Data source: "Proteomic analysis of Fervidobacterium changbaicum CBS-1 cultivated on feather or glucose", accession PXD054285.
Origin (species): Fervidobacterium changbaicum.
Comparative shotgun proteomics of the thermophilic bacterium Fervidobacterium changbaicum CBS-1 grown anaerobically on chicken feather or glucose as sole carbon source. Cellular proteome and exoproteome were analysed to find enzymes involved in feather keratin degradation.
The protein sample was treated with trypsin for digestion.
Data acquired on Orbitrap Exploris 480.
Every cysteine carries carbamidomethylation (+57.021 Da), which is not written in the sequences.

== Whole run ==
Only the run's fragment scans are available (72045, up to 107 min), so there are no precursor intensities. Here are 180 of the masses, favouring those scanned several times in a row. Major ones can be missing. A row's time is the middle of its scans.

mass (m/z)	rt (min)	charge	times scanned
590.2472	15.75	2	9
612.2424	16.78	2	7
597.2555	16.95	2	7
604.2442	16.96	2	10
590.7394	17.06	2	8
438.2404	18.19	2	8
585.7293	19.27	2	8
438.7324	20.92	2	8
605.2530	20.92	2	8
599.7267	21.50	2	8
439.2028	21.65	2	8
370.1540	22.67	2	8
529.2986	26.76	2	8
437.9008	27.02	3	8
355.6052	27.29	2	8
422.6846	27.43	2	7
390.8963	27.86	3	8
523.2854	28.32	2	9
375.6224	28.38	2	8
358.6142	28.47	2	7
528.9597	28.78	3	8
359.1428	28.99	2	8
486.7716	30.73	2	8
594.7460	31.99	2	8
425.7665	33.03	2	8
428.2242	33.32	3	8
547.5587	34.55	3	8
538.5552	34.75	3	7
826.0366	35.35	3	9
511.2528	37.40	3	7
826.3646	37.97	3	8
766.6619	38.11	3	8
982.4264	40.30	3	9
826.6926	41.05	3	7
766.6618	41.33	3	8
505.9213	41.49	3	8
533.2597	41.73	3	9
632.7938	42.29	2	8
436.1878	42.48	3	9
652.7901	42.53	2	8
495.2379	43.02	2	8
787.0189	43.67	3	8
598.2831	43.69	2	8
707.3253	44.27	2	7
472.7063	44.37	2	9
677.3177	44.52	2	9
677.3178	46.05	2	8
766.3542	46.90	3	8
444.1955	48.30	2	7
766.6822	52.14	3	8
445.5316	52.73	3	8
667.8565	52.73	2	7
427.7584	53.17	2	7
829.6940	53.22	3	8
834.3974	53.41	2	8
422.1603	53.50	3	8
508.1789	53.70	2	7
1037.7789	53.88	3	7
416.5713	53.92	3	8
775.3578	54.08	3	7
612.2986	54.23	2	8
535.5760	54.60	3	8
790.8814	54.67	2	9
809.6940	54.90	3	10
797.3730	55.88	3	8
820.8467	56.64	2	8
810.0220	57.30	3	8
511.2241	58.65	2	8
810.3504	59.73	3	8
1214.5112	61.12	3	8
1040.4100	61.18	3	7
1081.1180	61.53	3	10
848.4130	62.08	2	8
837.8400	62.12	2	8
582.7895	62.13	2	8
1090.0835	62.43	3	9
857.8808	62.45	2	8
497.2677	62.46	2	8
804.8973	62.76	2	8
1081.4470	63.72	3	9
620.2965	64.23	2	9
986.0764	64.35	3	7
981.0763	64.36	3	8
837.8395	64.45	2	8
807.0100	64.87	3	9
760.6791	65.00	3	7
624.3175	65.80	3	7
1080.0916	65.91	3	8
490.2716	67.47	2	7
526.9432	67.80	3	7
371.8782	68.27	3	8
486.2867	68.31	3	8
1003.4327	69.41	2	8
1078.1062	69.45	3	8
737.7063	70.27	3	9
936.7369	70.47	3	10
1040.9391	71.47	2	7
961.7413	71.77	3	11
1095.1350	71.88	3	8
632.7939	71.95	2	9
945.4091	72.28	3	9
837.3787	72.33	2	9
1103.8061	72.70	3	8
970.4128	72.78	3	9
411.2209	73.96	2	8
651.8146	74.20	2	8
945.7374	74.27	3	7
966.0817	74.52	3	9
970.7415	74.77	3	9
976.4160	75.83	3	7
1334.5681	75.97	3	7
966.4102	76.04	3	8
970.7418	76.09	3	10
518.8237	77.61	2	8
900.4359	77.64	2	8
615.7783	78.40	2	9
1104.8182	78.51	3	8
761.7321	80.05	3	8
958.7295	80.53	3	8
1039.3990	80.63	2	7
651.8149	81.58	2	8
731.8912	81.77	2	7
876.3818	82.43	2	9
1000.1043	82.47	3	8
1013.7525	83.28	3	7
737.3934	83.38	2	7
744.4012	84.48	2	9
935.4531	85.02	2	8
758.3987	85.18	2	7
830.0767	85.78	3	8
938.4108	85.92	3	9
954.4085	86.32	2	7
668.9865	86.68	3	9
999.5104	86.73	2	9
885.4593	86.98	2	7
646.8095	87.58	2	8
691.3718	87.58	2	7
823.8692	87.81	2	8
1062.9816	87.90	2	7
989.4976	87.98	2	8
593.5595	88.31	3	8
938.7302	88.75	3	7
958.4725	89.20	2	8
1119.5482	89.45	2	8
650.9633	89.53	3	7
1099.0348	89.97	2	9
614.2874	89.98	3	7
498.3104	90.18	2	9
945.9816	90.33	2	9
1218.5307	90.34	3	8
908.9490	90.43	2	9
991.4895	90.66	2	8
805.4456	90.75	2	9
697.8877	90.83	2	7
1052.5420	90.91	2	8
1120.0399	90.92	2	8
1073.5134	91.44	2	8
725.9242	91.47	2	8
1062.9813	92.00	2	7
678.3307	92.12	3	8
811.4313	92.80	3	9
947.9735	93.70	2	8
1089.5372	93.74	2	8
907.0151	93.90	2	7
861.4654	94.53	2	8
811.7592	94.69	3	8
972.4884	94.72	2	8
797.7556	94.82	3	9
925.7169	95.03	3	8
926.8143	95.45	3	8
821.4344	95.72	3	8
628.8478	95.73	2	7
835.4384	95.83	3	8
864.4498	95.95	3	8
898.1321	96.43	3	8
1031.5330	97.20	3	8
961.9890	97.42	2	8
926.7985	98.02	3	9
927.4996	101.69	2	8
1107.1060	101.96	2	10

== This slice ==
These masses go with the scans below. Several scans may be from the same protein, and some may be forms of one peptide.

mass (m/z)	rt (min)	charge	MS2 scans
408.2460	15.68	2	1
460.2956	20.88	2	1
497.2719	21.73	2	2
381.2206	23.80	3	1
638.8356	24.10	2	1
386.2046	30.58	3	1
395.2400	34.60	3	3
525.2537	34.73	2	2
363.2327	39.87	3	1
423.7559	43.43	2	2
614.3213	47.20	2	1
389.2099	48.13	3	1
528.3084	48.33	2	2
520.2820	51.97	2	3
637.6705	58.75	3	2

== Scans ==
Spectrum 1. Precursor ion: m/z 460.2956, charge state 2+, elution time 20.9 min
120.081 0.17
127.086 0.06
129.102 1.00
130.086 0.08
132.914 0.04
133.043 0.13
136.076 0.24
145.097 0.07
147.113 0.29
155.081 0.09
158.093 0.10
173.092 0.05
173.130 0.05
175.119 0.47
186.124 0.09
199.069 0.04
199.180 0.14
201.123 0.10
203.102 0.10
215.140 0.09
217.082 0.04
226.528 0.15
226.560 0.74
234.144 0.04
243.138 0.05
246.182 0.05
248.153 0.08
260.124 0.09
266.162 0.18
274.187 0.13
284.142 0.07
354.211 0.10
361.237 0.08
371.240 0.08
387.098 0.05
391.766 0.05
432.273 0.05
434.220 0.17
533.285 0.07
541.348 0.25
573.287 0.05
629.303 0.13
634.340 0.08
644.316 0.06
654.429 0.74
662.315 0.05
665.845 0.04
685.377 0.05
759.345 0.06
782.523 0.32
Call: HKLGLPVR (secure)
Source protein: Small ribosomal subunit protein uS13 (rpsM, A0ABX5QRF7)
Annotation: {"158.093": "y1-NH3", "175.119": "y1", "248.153": "b2-H2O", "266.162": "b2", "274.187": "y2", "354.211": "y3-NH3", "361.237": "b3-H2O", "371.240": "y3", "391.766": "y7 2+", "541.348": "y5", "654.429": "y6", "782.523": "y7"}

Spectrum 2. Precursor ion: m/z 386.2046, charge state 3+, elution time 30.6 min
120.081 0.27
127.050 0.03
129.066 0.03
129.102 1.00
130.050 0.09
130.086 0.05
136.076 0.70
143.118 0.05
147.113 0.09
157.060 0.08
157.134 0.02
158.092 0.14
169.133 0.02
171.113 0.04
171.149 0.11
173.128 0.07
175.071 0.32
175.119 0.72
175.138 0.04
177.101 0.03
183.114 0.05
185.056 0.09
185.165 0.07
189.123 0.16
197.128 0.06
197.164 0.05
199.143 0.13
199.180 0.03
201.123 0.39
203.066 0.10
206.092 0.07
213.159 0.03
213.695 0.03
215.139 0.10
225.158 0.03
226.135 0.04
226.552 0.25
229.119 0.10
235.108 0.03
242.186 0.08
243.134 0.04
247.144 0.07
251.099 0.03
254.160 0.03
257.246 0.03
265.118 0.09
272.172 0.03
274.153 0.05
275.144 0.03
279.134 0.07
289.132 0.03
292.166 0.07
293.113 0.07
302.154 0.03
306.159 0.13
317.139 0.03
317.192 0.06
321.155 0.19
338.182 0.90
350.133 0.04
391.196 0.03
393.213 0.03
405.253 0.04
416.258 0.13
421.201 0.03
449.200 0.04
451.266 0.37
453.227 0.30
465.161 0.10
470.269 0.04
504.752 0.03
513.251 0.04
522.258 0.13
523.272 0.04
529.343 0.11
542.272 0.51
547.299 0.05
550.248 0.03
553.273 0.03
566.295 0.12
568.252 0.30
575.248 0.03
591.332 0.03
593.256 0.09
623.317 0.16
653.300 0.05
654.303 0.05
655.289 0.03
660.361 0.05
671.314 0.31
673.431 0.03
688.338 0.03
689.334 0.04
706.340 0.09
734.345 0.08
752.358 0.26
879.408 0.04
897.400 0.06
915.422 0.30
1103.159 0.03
Call: IKYEGDIYR (secure)
Source protein: Elongation factor P (efp, A0ABX5QPV5)
Annotation: {"136.076": "imm Y", "158.092": "y1-NH3", "175.119": "y1", "225.158": "b2-NH3", "226.135": "y3 2+", "242.186": "b2", "321.155": "y2-NH3", "338.182": "y2", "350.133": "YEG internal", "405.253": "b3", "449.200": "GDIY internal", "451.266": "y3", "465.161": "YEGD internal", "513.251": "y8-H2O 2+", "522.258": "y8 2+", "566.295": "y4", "623.317": "y5", "688.338": "b6-H2O", "706.340": "b6", "734.345": "y6-H2O", "752.358": "y6", "897.400": "y7-H2O", "915.422": "y7"}

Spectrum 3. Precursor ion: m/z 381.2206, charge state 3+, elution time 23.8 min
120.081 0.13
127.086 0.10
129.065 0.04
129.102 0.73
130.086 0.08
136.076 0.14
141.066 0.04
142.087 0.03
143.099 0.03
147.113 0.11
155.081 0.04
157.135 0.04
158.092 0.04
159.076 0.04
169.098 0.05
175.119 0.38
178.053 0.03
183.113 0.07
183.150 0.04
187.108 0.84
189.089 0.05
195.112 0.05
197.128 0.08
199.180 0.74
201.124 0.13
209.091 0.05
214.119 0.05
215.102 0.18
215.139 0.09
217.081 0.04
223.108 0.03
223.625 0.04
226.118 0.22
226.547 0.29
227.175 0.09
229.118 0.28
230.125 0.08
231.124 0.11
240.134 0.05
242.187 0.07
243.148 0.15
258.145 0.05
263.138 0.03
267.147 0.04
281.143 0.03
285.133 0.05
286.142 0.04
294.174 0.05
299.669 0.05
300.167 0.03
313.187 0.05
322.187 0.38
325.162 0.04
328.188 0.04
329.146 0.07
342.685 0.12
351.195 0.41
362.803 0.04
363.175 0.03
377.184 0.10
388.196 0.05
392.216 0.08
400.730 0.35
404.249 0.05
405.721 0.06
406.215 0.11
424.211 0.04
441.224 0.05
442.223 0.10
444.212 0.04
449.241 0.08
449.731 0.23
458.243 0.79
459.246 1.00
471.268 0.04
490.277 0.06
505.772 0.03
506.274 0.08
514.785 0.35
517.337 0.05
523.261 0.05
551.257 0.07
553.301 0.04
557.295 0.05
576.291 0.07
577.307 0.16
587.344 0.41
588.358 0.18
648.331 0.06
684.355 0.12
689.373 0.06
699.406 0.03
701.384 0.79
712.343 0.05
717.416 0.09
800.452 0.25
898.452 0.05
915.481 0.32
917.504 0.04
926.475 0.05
Call: IIDVNKHFR (secure)
Source protein: Elongation factor P (efp, A0ABX5QPV5)
Annotation: {"120.081": "imm F", "158.092": "y1-NH3", "175.119": "y1", "187.108": "DV-CO internal", "199.180": "a2", "201.124": "ID-CO internal", "214.119": "VN internal", "215.102": "DV internal", "227.175": "b2", "229.118": "ID internal", "230.125": "y3 2+", "285.133": "HF internal", "294.174": "y4 2+", "322.187": "y2", "328.188": "IDV internal", "329.146": "DVN internal", "342.685": "y5-NH3 2+", "351.195": "y5 2+", "392.216": "y6-NH3 2+", "400.730": "y6 2+", "442.223": "y3-NH3", "449.241": "y7-H2O 2+", "449.731": "y7-NH3 2+", "458.243": "y7 2+", "459.246": "y3", "506.274": "y8-NH3 2+", "514.785": "y8 2+", "587.344": "y4", "684.355": "y5-NH3", "701.384": "y5", "800.452": "y6", "898.452": "y7-NH3", "915.481": "y7"}

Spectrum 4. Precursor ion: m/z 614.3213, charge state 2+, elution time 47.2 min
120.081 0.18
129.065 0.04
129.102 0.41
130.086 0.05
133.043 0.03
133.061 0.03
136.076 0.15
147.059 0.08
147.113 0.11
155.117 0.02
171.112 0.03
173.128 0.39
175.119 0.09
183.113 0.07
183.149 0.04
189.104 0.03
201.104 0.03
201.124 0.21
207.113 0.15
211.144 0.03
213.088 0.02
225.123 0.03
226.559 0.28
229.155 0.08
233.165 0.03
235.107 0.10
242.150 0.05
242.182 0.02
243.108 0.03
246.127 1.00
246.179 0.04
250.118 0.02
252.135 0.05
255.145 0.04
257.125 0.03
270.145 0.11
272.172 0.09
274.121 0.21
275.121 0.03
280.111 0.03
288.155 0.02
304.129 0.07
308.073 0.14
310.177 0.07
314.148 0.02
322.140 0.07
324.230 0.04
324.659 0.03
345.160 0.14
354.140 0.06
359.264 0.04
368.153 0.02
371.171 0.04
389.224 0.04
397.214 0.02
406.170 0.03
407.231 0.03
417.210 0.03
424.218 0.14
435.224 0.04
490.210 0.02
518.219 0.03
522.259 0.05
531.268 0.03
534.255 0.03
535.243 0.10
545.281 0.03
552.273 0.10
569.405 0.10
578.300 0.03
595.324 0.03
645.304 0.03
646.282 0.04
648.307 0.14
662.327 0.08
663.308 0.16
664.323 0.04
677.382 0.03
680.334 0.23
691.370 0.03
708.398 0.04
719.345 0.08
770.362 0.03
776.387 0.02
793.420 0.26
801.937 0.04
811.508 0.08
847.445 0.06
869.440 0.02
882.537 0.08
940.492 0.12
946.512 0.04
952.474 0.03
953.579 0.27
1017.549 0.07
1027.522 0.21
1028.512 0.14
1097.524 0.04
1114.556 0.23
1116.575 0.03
Call: ISSFIQQNYK (secure)
Source protein: Small ribosomal subunit protein uS13 (rpsM, A0ABX5QRF7)
Annotation: {"120.081": "imm F", "129.102": "y1-H2O", "130.086": "y1-NH3", "136.076": "imm Y", "147.113": "y1", "173.128": "a2", "183.113": "b2-H2O", "201.124": "b2", "270.145": "b3-H2O", "288.155": "b3", "304.129": "SSF-H2O internal", "310.177": "y2", "322.140": "SSF internal", "397.214": "y6 2+", "406.170": "QNY internal", "407.231": "a4", "417.210": "b4-H2O", "424.218": "y3", "435.224": "b4", "535.243": "y4-NH3", "552.273": "y4", "663.308": "y5-NH3", "680.334": "y5", "776.387": "y6-NH3", "793.420": "y6", "940.492": "y7", "1027.522": "y8", "1097.524": "y9-NH3", "1114.556": "y9"}

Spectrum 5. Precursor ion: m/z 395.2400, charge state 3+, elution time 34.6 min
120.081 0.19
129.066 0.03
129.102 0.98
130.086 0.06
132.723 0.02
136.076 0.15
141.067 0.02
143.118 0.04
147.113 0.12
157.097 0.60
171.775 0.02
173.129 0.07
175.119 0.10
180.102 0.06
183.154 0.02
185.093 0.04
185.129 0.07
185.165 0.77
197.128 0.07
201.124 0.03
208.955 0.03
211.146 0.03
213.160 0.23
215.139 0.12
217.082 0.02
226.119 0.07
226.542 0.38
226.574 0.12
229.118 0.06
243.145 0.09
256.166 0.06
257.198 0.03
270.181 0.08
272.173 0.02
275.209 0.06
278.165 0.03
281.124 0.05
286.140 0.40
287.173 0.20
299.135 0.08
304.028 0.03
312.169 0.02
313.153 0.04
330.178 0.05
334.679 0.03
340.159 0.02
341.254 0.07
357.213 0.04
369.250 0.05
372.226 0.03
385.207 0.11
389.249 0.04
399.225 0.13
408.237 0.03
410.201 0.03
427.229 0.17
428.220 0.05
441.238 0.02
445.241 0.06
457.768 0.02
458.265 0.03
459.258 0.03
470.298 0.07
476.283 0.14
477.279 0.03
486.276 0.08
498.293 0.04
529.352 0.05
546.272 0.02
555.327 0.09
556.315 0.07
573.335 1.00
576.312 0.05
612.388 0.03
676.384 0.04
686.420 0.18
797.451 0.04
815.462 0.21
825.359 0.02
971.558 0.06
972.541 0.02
Call: IVGVEIPSNKK (secure)
Source protein: Small ribosomal subunit protein uS13 (rpsM, A0ABX5QRF7)
Annotation: {"129.102": "y1-H2O", "130.086": "y1-NH3", "147.113": "y1", "157.097": "VG internal", "185.093": "PS internal", "185.165": "a2", "201.124": "VE-CO internal", "211.146": "IP internal", "213.160": "b2", "229.118": "VE internal", "243.145": "NK internal", "256.166": "VGV internal", "257.198": "y2-H2O", "270.181": "b3", "275.209": "y2", "278.165": "y5-H2O 2+", "281.124": "PSN-H2O internal", "286.140": "GVE internal", "287.173": "y5 2+", "299.135": "PSN internal", "312.169": "SNK-H2O internal", "330.178": "SNK internal", "341.254": "a4", "369.250": "b4", "372.226": "y3-NH3", "385.207": "VGVE internal", "389.249": "y3", "399.225": "y7-H2O 2+", "408.237": "y7 2+", "427.229": "PSNK internal", "457.768": "y8 2+", "459.258": "y4-NH3", "470.298": "a5", "476.283": "y4", "477.279": "y9-H2O 2+", "486.276": "y9 2+", "498.293": "b5", "555.327": "y5-H2O", "556.315": "y5-NH3", "573.335": "y5", "686.420": "y6", "797.451": "y7-H2O", "815.462": "y7", "971.558": "y9"}

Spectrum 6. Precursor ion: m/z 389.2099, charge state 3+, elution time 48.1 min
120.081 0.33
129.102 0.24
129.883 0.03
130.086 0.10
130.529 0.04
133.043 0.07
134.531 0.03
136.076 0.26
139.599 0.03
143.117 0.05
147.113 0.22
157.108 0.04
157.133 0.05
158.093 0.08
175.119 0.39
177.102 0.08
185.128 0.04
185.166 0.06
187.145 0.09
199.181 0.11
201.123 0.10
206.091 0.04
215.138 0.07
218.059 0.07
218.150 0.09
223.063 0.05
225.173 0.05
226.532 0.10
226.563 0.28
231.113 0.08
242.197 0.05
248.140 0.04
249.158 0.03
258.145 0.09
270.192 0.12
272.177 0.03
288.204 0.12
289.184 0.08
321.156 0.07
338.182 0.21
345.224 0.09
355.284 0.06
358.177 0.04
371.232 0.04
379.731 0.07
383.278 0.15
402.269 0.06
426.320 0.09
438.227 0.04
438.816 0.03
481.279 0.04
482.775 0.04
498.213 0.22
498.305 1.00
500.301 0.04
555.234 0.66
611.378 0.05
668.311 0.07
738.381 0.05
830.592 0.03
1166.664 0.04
Call: RLIDIGCYR (secure)
Source protein: Small ribosomal subunit protein uS13 (rpsM, A0ABX5QRF7)
Annotation: {"133.043": "imm C(cam)", "136.076": "imm Y", "157.108": "y1-H2O", "158.093": "y1-NH3", "175.119": "y1", "218.059": "GC internal", "242.197": "a2", "270.192": "b2", "321.156": "y2-NH3", "338.182": "y2", "355.284": "a3", "383.278": "b3", "481.279": "b4-NH3", "498.213": "y3", "498.305": "b4", "555.234": "y4"}

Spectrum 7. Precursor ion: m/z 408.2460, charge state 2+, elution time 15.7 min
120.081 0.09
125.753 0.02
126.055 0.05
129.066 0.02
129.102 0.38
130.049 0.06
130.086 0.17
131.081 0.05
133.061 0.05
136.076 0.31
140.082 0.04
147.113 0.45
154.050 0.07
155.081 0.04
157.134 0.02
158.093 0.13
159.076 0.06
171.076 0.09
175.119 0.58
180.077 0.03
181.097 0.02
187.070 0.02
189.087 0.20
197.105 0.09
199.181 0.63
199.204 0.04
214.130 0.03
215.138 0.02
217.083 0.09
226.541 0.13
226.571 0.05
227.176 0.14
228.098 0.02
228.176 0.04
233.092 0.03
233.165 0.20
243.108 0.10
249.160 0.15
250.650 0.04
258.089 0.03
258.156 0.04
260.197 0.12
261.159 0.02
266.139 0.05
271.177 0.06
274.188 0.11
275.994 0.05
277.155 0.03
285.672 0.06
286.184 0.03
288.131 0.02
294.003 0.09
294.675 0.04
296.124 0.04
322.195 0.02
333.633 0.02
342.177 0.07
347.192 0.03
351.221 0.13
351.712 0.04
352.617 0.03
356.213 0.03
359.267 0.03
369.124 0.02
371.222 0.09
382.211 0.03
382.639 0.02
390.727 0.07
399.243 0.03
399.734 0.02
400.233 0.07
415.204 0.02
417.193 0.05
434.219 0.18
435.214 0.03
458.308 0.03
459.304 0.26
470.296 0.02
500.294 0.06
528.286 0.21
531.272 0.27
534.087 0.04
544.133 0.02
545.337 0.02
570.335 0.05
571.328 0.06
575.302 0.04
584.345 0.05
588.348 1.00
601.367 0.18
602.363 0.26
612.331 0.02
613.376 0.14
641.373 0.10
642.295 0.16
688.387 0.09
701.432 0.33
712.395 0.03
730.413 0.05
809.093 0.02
Call: GRGSGLIR (secure)
Source protein: Elongation factor P (efp, A0ABX5QPV5)
Annotation: {"158.093": "y1-NH3", "175.119": "y1", "197.105": "b2-NH3", "214.130": "b2", "271.177": "y2-NH3", "371.222": "y7-NH3 2+", "399.243": "precursor-H2O 2+", "399.734": "precursor-NH3 2+", "415.204": "b5", "458.308": "y4", "500.294": "a6", "528.286": "b6", "545.337": "y5", "602.363": "y6", "613.376": "a7", "641.373": "b7"}

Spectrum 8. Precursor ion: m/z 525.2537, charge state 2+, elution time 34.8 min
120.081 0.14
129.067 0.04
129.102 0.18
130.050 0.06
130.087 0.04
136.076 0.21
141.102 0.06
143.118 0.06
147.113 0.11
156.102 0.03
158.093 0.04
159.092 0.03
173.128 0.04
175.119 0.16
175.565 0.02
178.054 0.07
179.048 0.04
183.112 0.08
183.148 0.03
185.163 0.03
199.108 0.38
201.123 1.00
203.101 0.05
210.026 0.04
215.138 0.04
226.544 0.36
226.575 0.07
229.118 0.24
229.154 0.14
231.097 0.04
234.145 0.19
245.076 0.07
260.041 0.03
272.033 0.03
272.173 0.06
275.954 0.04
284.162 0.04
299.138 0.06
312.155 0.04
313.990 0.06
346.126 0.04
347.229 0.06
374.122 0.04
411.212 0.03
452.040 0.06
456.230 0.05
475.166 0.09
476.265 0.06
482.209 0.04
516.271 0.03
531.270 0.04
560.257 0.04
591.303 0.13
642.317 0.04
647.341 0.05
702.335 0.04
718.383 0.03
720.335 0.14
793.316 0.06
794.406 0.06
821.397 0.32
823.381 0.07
Call: DLTEDEISK (secure)
Source protein: Small ribosomal subunit protein uS13 (rpsM, A0ABX5QRF7)
Annotation: {"129.102": "y1-H2O", "130.087": "y1-NH3", "147.113": "y1", "201.123": "a2", "229.118": "b2", "234.145": "y2", "312.155": "b3-H2O", "346.126": "TED internal", "347.229": "y3", "374.122": "EDE internal", "475.166": "TEDE internal", "476.265": "y4", "591.303": "y5", "702.335": "y6-H2O", "720.335": "y6", "821.397": "y7"}

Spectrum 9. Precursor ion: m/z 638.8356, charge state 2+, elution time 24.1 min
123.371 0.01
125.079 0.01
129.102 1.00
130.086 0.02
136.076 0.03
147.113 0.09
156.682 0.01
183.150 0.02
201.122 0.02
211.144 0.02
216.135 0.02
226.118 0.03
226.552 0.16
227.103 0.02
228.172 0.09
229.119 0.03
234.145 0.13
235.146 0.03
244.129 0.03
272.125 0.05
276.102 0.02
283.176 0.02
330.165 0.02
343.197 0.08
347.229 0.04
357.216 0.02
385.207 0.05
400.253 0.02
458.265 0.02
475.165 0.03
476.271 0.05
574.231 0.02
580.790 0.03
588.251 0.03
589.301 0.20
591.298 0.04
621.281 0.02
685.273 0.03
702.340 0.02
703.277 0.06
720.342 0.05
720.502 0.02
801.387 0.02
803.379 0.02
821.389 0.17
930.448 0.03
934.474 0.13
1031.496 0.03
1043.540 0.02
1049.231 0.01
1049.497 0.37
Compared with scan 8, the neutral mass is about 227.16 Da heavier. The peaks in common include scan 8's y1, y2, y3, y4, y5, y6 and y7.
Call: VKDLTEDEISK (secure)
Source protein: Small ribosomal subunit protein uS13 (rpsM, A0ABX5QRF7)
Annotation: {"129.102": "y1-H2O", "130.086": "y1-NH3", "147.113": "y1", "201.122": "IS internal", "211.144": "b2-NH3", "216.135": "y2-H2O", "228.172": "b2", "229.119": "DL internal", "234.145": "y2", "244.129": "KD internal", "330.165": "DLT internal", "343.197": "b3", "347.229": "y3", "357.216": "KDL internal", "458.265": "y4-H2O", "475.165": "TEDE internal", "476.271": "y4", "580.790": "y10-NH3 2+", "589.301": "y10 2+", "591.298": "y5", "720.342": "y6", "803.379": "y7-H2O", "821.389": "y7", "930.448": "b8", "934.474": "y8", "1031.496": "y9-H2O", "1049.497": "y9"}

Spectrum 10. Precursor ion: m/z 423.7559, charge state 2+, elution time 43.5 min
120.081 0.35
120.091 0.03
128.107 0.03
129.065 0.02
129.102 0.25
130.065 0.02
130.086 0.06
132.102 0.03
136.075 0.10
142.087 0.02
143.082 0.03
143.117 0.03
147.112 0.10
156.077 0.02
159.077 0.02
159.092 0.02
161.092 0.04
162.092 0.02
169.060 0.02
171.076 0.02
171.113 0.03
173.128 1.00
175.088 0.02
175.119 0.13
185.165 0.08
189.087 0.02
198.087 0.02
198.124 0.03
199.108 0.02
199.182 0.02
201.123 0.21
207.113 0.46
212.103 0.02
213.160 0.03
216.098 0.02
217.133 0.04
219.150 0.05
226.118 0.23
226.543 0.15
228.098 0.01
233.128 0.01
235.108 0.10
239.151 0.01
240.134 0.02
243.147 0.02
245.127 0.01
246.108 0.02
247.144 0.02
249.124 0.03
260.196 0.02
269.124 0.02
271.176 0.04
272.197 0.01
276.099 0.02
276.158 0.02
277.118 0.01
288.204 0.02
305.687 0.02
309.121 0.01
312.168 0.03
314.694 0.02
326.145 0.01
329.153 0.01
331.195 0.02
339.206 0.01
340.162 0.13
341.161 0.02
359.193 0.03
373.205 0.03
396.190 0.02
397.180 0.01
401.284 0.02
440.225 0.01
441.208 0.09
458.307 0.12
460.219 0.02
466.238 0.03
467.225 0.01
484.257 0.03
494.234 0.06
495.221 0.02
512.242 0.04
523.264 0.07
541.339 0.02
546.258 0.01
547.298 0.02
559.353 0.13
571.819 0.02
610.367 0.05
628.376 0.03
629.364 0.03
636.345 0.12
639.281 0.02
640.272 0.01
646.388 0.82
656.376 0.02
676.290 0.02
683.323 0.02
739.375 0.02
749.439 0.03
Call: SLSTGLIR (secure)
Source protein: Elongation factor P (efp, A0ABX5QPV5)
Annotation: {"173.128": "a2", "175.119": "y1", "201.123": "b2", "228.098": "STG-H2O internal", "246.108": "STG internal", "271.176": "y2-NH3", "288.204": "y2", "314.694": "y6-H2O 2+", "359.193": "LSTG internal", "401.284": "y3", "458.307": "y4", "541.339": "y5-H2O", "559.353": "y5", "628.376": "y6-H2O", "629.364": "y6-NH3", "646.388": "y6"}

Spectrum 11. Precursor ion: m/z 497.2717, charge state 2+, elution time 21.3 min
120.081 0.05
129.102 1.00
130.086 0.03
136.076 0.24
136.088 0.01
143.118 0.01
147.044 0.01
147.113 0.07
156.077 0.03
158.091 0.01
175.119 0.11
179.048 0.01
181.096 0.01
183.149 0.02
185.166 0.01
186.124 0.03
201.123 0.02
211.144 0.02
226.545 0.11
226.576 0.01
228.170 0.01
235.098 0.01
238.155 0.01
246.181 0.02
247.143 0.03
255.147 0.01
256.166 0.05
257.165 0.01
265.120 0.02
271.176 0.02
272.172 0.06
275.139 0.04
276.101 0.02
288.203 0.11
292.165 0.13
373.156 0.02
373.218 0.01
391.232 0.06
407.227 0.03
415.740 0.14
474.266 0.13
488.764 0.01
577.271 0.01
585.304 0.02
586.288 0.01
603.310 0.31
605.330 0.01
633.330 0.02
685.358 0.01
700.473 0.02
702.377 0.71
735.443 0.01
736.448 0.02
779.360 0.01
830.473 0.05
Call: YKVEGELR (secure)
Source protein: Small ribosomal subunit protein uS13 (rpsM, A0ABX5QRF7)
Annotation: {"136.076": "imm Y", "158.091": "y1-NH3", "175.119": "y1", "228.170": "KV internal", "271.176": "y2-NH3", "275.139": "b2-NH3", "288.203": "y2", "292.165": "b2", "391.232": "b3", "407.227": "y7-NH3 2+", "415.740": "y7 2+", "474.266": "y4", "585.304": "y5-H2O", "586.288": "y5-NH3", "603.310": "y5", "702.377": "y6", "830.473": "y7"}

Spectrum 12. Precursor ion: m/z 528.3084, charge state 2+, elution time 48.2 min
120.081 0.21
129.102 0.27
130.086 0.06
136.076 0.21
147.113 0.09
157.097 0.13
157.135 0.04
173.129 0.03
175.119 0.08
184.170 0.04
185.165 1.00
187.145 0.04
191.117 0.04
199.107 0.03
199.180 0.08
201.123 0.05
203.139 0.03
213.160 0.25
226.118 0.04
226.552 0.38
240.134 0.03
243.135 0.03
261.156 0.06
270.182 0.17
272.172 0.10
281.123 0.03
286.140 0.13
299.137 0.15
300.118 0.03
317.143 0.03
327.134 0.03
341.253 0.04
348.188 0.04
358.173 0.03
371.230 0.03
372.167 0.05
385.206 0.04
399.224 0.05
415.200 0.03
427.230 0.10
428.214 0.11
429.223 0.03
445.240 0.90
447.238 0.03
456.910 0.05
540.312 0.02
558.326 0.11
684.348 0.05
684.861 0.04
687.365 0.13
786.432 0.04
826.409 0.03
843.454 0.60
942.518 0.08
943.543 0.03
Against scan 5, this peptide measures about 128.10 Da lighter. Recurring here: that scan's b2, b3 and y1. Shifted by that mass: that scan's y3 to 261.156 (y2 here), y4 to 348.188 (y3 here), y5 to 445.240 (y4 here), y6 to 558.326 (y5 here), y7 to 687.365 (y6 here).
Call: IVGVEIPSNK (secure)
Source protein: Small ribosomal subunit protein uS13 (rpsM, A0ABX5QRF7)
Annotation: {"129.102": "y1-H2O", "130.086": "y1-NH3", "147.113": "y1", "157.097": "VG internal", "185.165": "a2", "213.160": "b2", "243.135": "EI internal", "261.156": "y2", "270.182": "b3", "281.123": "PSN-H2O internal", "286.140": "GVE internal", "299.137": "PSN internal", "348.188": "y3", "385.206": "y7-NH3 2+", "399.224": "GVEI internal", "427.230": "y4-H2O", "428.214": "y4-NH3", "445.240": "y4", "540.312": "y5-H2O", "558.326": "y5", "687.365": "y6", "786.432": "y7", "843.454": "y8", "942.518": "y9"}

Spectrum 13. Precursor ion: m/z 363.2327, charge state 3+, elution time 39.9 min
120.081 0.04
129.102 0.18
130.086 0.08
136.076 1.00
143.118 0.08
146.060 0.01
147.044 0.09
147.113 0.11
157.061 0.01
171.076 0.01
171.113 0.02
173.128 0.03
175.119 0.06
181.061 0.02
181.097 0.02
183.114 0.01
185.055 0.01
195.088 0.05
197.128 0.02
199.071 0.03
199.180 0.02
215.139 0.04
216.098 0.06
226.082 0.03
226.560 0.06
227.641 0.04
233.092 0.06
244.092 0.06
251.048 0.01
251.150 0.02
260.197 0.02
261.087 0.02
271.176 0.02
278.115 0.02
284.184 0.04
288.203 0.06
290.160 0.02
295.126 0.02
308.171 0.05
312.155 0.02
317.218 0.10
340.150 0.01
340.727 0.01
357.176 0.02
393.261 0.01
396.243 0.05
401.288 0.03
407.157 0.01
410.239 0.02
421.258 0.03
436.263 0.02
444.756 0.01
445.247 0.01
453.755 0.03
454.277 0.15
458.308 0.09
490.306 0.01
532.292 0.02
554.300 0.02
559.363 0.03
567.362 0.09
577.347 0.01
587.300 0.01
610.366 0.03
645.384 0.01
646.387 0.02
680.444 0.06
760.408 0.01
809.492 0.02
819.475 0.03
Relative to scan 10, the neutral mass is about 241.18 Da heavier. Shared peaks include scan 10's y1, y2, y3, y4 and y6.
Call: LKSLSTGLIR (probable)
Source protein: Elongation factor P (efp, A0ABX5QPV5)
Annotation: {"175.119": "y1", "271.176": "y2-NH3", "288.203": "y2", "401.288": "y3", "458.308": "y4", "646.387": "y6"}
Probably mixed in: YNELIHGLK/3 at m/z 362.87, with y1 147.113, y2 260.197, b2 278.115, y3 317.218, b3 407.157, y4 454.277, y5 567.362, y6 680.444, y7 809.492

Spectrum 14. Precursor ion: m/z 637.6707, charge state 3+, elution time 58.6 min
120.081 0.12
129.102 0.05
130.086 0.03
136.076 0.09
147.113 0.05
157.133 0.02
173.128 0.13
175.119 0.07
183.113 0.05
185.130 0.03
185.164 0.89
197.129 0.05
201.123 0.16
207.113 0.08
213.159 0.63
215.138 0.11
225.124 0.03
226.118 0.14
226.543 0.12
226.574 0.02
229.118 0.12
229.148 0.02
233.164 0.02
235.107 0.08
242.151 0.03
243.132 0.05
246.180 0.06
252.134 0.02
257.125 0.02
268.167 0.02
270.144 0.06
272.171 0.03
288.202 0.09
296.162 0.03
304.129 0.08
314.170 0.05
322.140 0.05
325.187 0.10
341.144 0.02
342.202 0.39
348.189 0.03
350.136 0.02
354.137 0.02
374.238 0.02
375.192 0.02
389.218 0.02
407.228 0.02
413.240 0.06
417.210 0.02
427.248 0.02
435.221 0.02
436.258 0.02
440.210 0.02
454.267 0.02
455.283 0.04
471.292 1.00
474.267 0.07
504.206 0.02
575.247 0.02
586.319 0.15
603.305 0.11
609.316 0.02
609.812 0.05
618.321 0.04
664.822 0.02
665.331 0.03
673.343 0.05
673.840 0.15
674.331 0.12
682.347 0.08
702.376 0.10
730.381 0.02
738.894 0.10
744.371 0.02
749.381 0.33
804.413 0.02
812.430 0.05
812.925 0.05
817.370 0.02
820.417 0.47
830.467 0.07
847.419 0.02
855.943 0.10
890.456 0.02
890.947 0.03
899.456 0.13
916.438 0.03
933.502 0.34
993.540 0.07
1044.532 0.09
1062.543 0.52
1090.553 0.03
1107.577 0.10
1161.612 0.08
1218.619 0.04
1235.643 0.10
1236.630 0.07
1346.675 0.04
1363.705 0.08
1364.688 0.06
Compared with scan 4, the neutral mass is about 683.36 Da heavier. Recurring here: scan 4's b2 and b4. Shifted by that mass: scan 4's y1 to 830.467 (y7 here), y2 to 993.540 (y8 here), y3 to 1107.577 (y9 here), y4 to 1235.643 (y10 here), y5 to 1363.705 (y11 here).
Call: ISSFIQQNYKVEGELR (secure)
Source protein: Small ribosomal subunit protein uS13 (rpsM, A0ABX5QRF7)
Annotation: {"120.081": "imm F", "136.076": "imm Y", "173.128": "a2", "175.119": "y1", "183.113": "b2-H2O", "201.123": "b2", "270.144": "b3-H2O", "288.202": "y2", "304.129": "SSF-H2O internal", "322.140": "SSF internal", "348.189": "SFI internal", "389.218": "FIQ internal", "407.228": "y7-NH3 2+", "417.210": "b4-H2O", "435.221": "b4", "474.267": "y4", "603.305": "y5", "609.316": "y10-H2O 2+", "609.812": "y10-NH3 2+", "618.321": "y10 2+", "673.343": "y11-H2O 2+", "673.840": "y11-NH3 2+", "682.347": "y11 2+", "702.376": "y6", "730.381": "y12-NH3 2+", "738.894": "y12 2+", "804.413": "b7", "812.430": "y13 2+", "812.925": "y13 2+ 13C", "830.467": "y7", "847.419": "y14-NH3 2+", "855.943": "y14 2+", "890.456": "y15-H2O 2+", "890.947": "y15-NH3 2+", "899.456": "y15 2+", "993.540": "y8", "1090.553": "y9-NH3", "1107.577": "y9", "1218.619": "y10-NH3", "1235.643": "y10", "1346.675": "y11-NH3", "1363.705": "y11"}
Probably mixed in: IVELAYDPQVK/2 at m/z 637.85, with y1 147.113, b2 213.159, y2 246.180, b3 342.202, y3 374.238, b4 455.283, y4 471.292, y5 586.319, y6 749.381, y7 820.417, y8 933.502, y9 1062.543, y10 1161.612

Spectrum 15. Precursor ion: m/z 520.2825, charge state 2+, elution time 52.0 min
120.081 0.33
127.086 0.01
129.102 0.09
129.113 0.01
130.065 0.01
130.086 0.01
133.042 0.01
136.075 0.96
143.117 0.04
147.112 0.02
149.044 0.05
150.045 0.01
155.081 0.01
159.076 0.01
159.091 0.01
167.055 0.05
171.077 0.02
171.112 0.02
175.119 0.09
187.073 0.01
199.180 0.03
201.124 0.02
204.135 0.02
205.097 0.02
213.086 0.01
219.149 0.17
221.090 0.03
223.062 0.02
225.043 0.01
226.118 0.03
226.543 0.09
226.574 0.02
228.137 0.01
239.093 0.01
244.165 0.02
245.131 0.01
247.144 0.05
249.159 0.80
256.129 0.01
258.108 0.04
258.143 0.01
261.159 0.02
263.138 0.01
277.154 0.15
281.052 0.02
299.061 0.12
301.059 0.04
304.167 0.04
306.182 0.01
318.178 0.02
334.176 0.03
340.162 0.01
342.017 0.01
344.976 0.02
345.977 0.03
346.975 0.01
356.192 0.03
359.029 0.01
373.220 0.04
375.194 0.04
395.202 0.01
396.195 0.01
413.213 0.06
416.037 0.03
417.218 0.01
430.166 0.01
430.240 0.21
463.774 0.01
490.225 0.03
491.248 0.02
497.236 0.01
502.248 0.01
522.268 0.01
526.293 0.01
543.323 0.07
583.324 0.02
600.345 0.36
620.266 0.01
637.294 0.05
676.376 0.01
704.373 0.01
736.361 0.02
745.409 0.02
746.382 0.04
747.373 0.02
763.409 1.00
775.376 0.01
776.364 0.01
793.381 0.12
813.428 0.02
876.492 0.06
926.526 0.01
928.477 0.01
Call: YIYGIGPTR (uncertain) or YLYGIGPTR (uncertain)
Source protein: Small ribosomal subunit protein uS13 (rpsM, A0ABX5QRF7)
Annotation, assuming the first: {"127.086": "GP-CO internal", "129.113": "imm R", "136.075": "imm Y", "143.117": "GI-CO internal", "155.081": "GP internal", "171.112": "GI internal", "175.119": "y1", "221.090": "YG internal", "249.159": "a2", "256.129": "GPT internal", "277.154": "b2", "334.176": "IYG internal", "356.192": "y3-NH3", "373.220": "y3", "413.213": "y4-NH3", "430.240": "y4", "497.236": "b4", "526.293": "y5-NH3", "543.323": "y5", "583.324": "y6-NH3", "600.345": "y6", "746.382": "b7-H2O", "763.409": "y7", "876.492": "y8"}

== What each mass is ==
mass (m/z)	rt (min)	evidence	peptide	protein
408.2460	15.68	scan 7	GRGSGLIR	efp
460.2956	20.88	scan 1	HKLGLPVR	rpsM
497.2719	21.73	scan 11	YKVEGELR	rpsM
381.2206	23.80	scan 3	IIDVNKHFR	efp
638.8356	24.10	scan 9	VKDLTEDEISK	rpsM
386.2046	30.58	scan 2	IKYEGDIYR	efp
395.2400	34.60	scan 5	IVGVEIPSNKK	rpsM
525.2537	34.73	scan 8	DLTEDEISK	rpsM
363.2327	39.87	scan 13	LKSLSTGLIR	efp
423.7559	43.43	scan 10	SLSTGLIR	efp
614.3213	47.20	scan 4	ISSFIQQNYK	rpsM
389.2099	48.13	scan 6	RLIDIGCYR	rpsM
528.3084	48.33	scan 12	IVGVEIPSNK	rpsM
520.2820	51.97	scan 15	YIYGIGPTR (I or L uncertain)	rpsM
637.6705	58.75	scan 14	ISSFIQQNYKVEGELR	rpsM

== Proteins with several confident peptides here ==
- Scans 1, 4, 5, 6, 8, 9, 11, 12, 14 and 15: 10 peptides of Small ribosomal subunit protein uS13 (rpsM, A0ABX5QRF7). These scans cover residues 4-14, 21-29, 45-71, 80-88 and 92-99 of its 123 residues.
- Scans 2, 3, 7, 10 and 13: 5 peptides of Elongation factor P (efp, A0ABX5QPV5). These scans cover residues 13-38 and 41-50 of its 185 residues.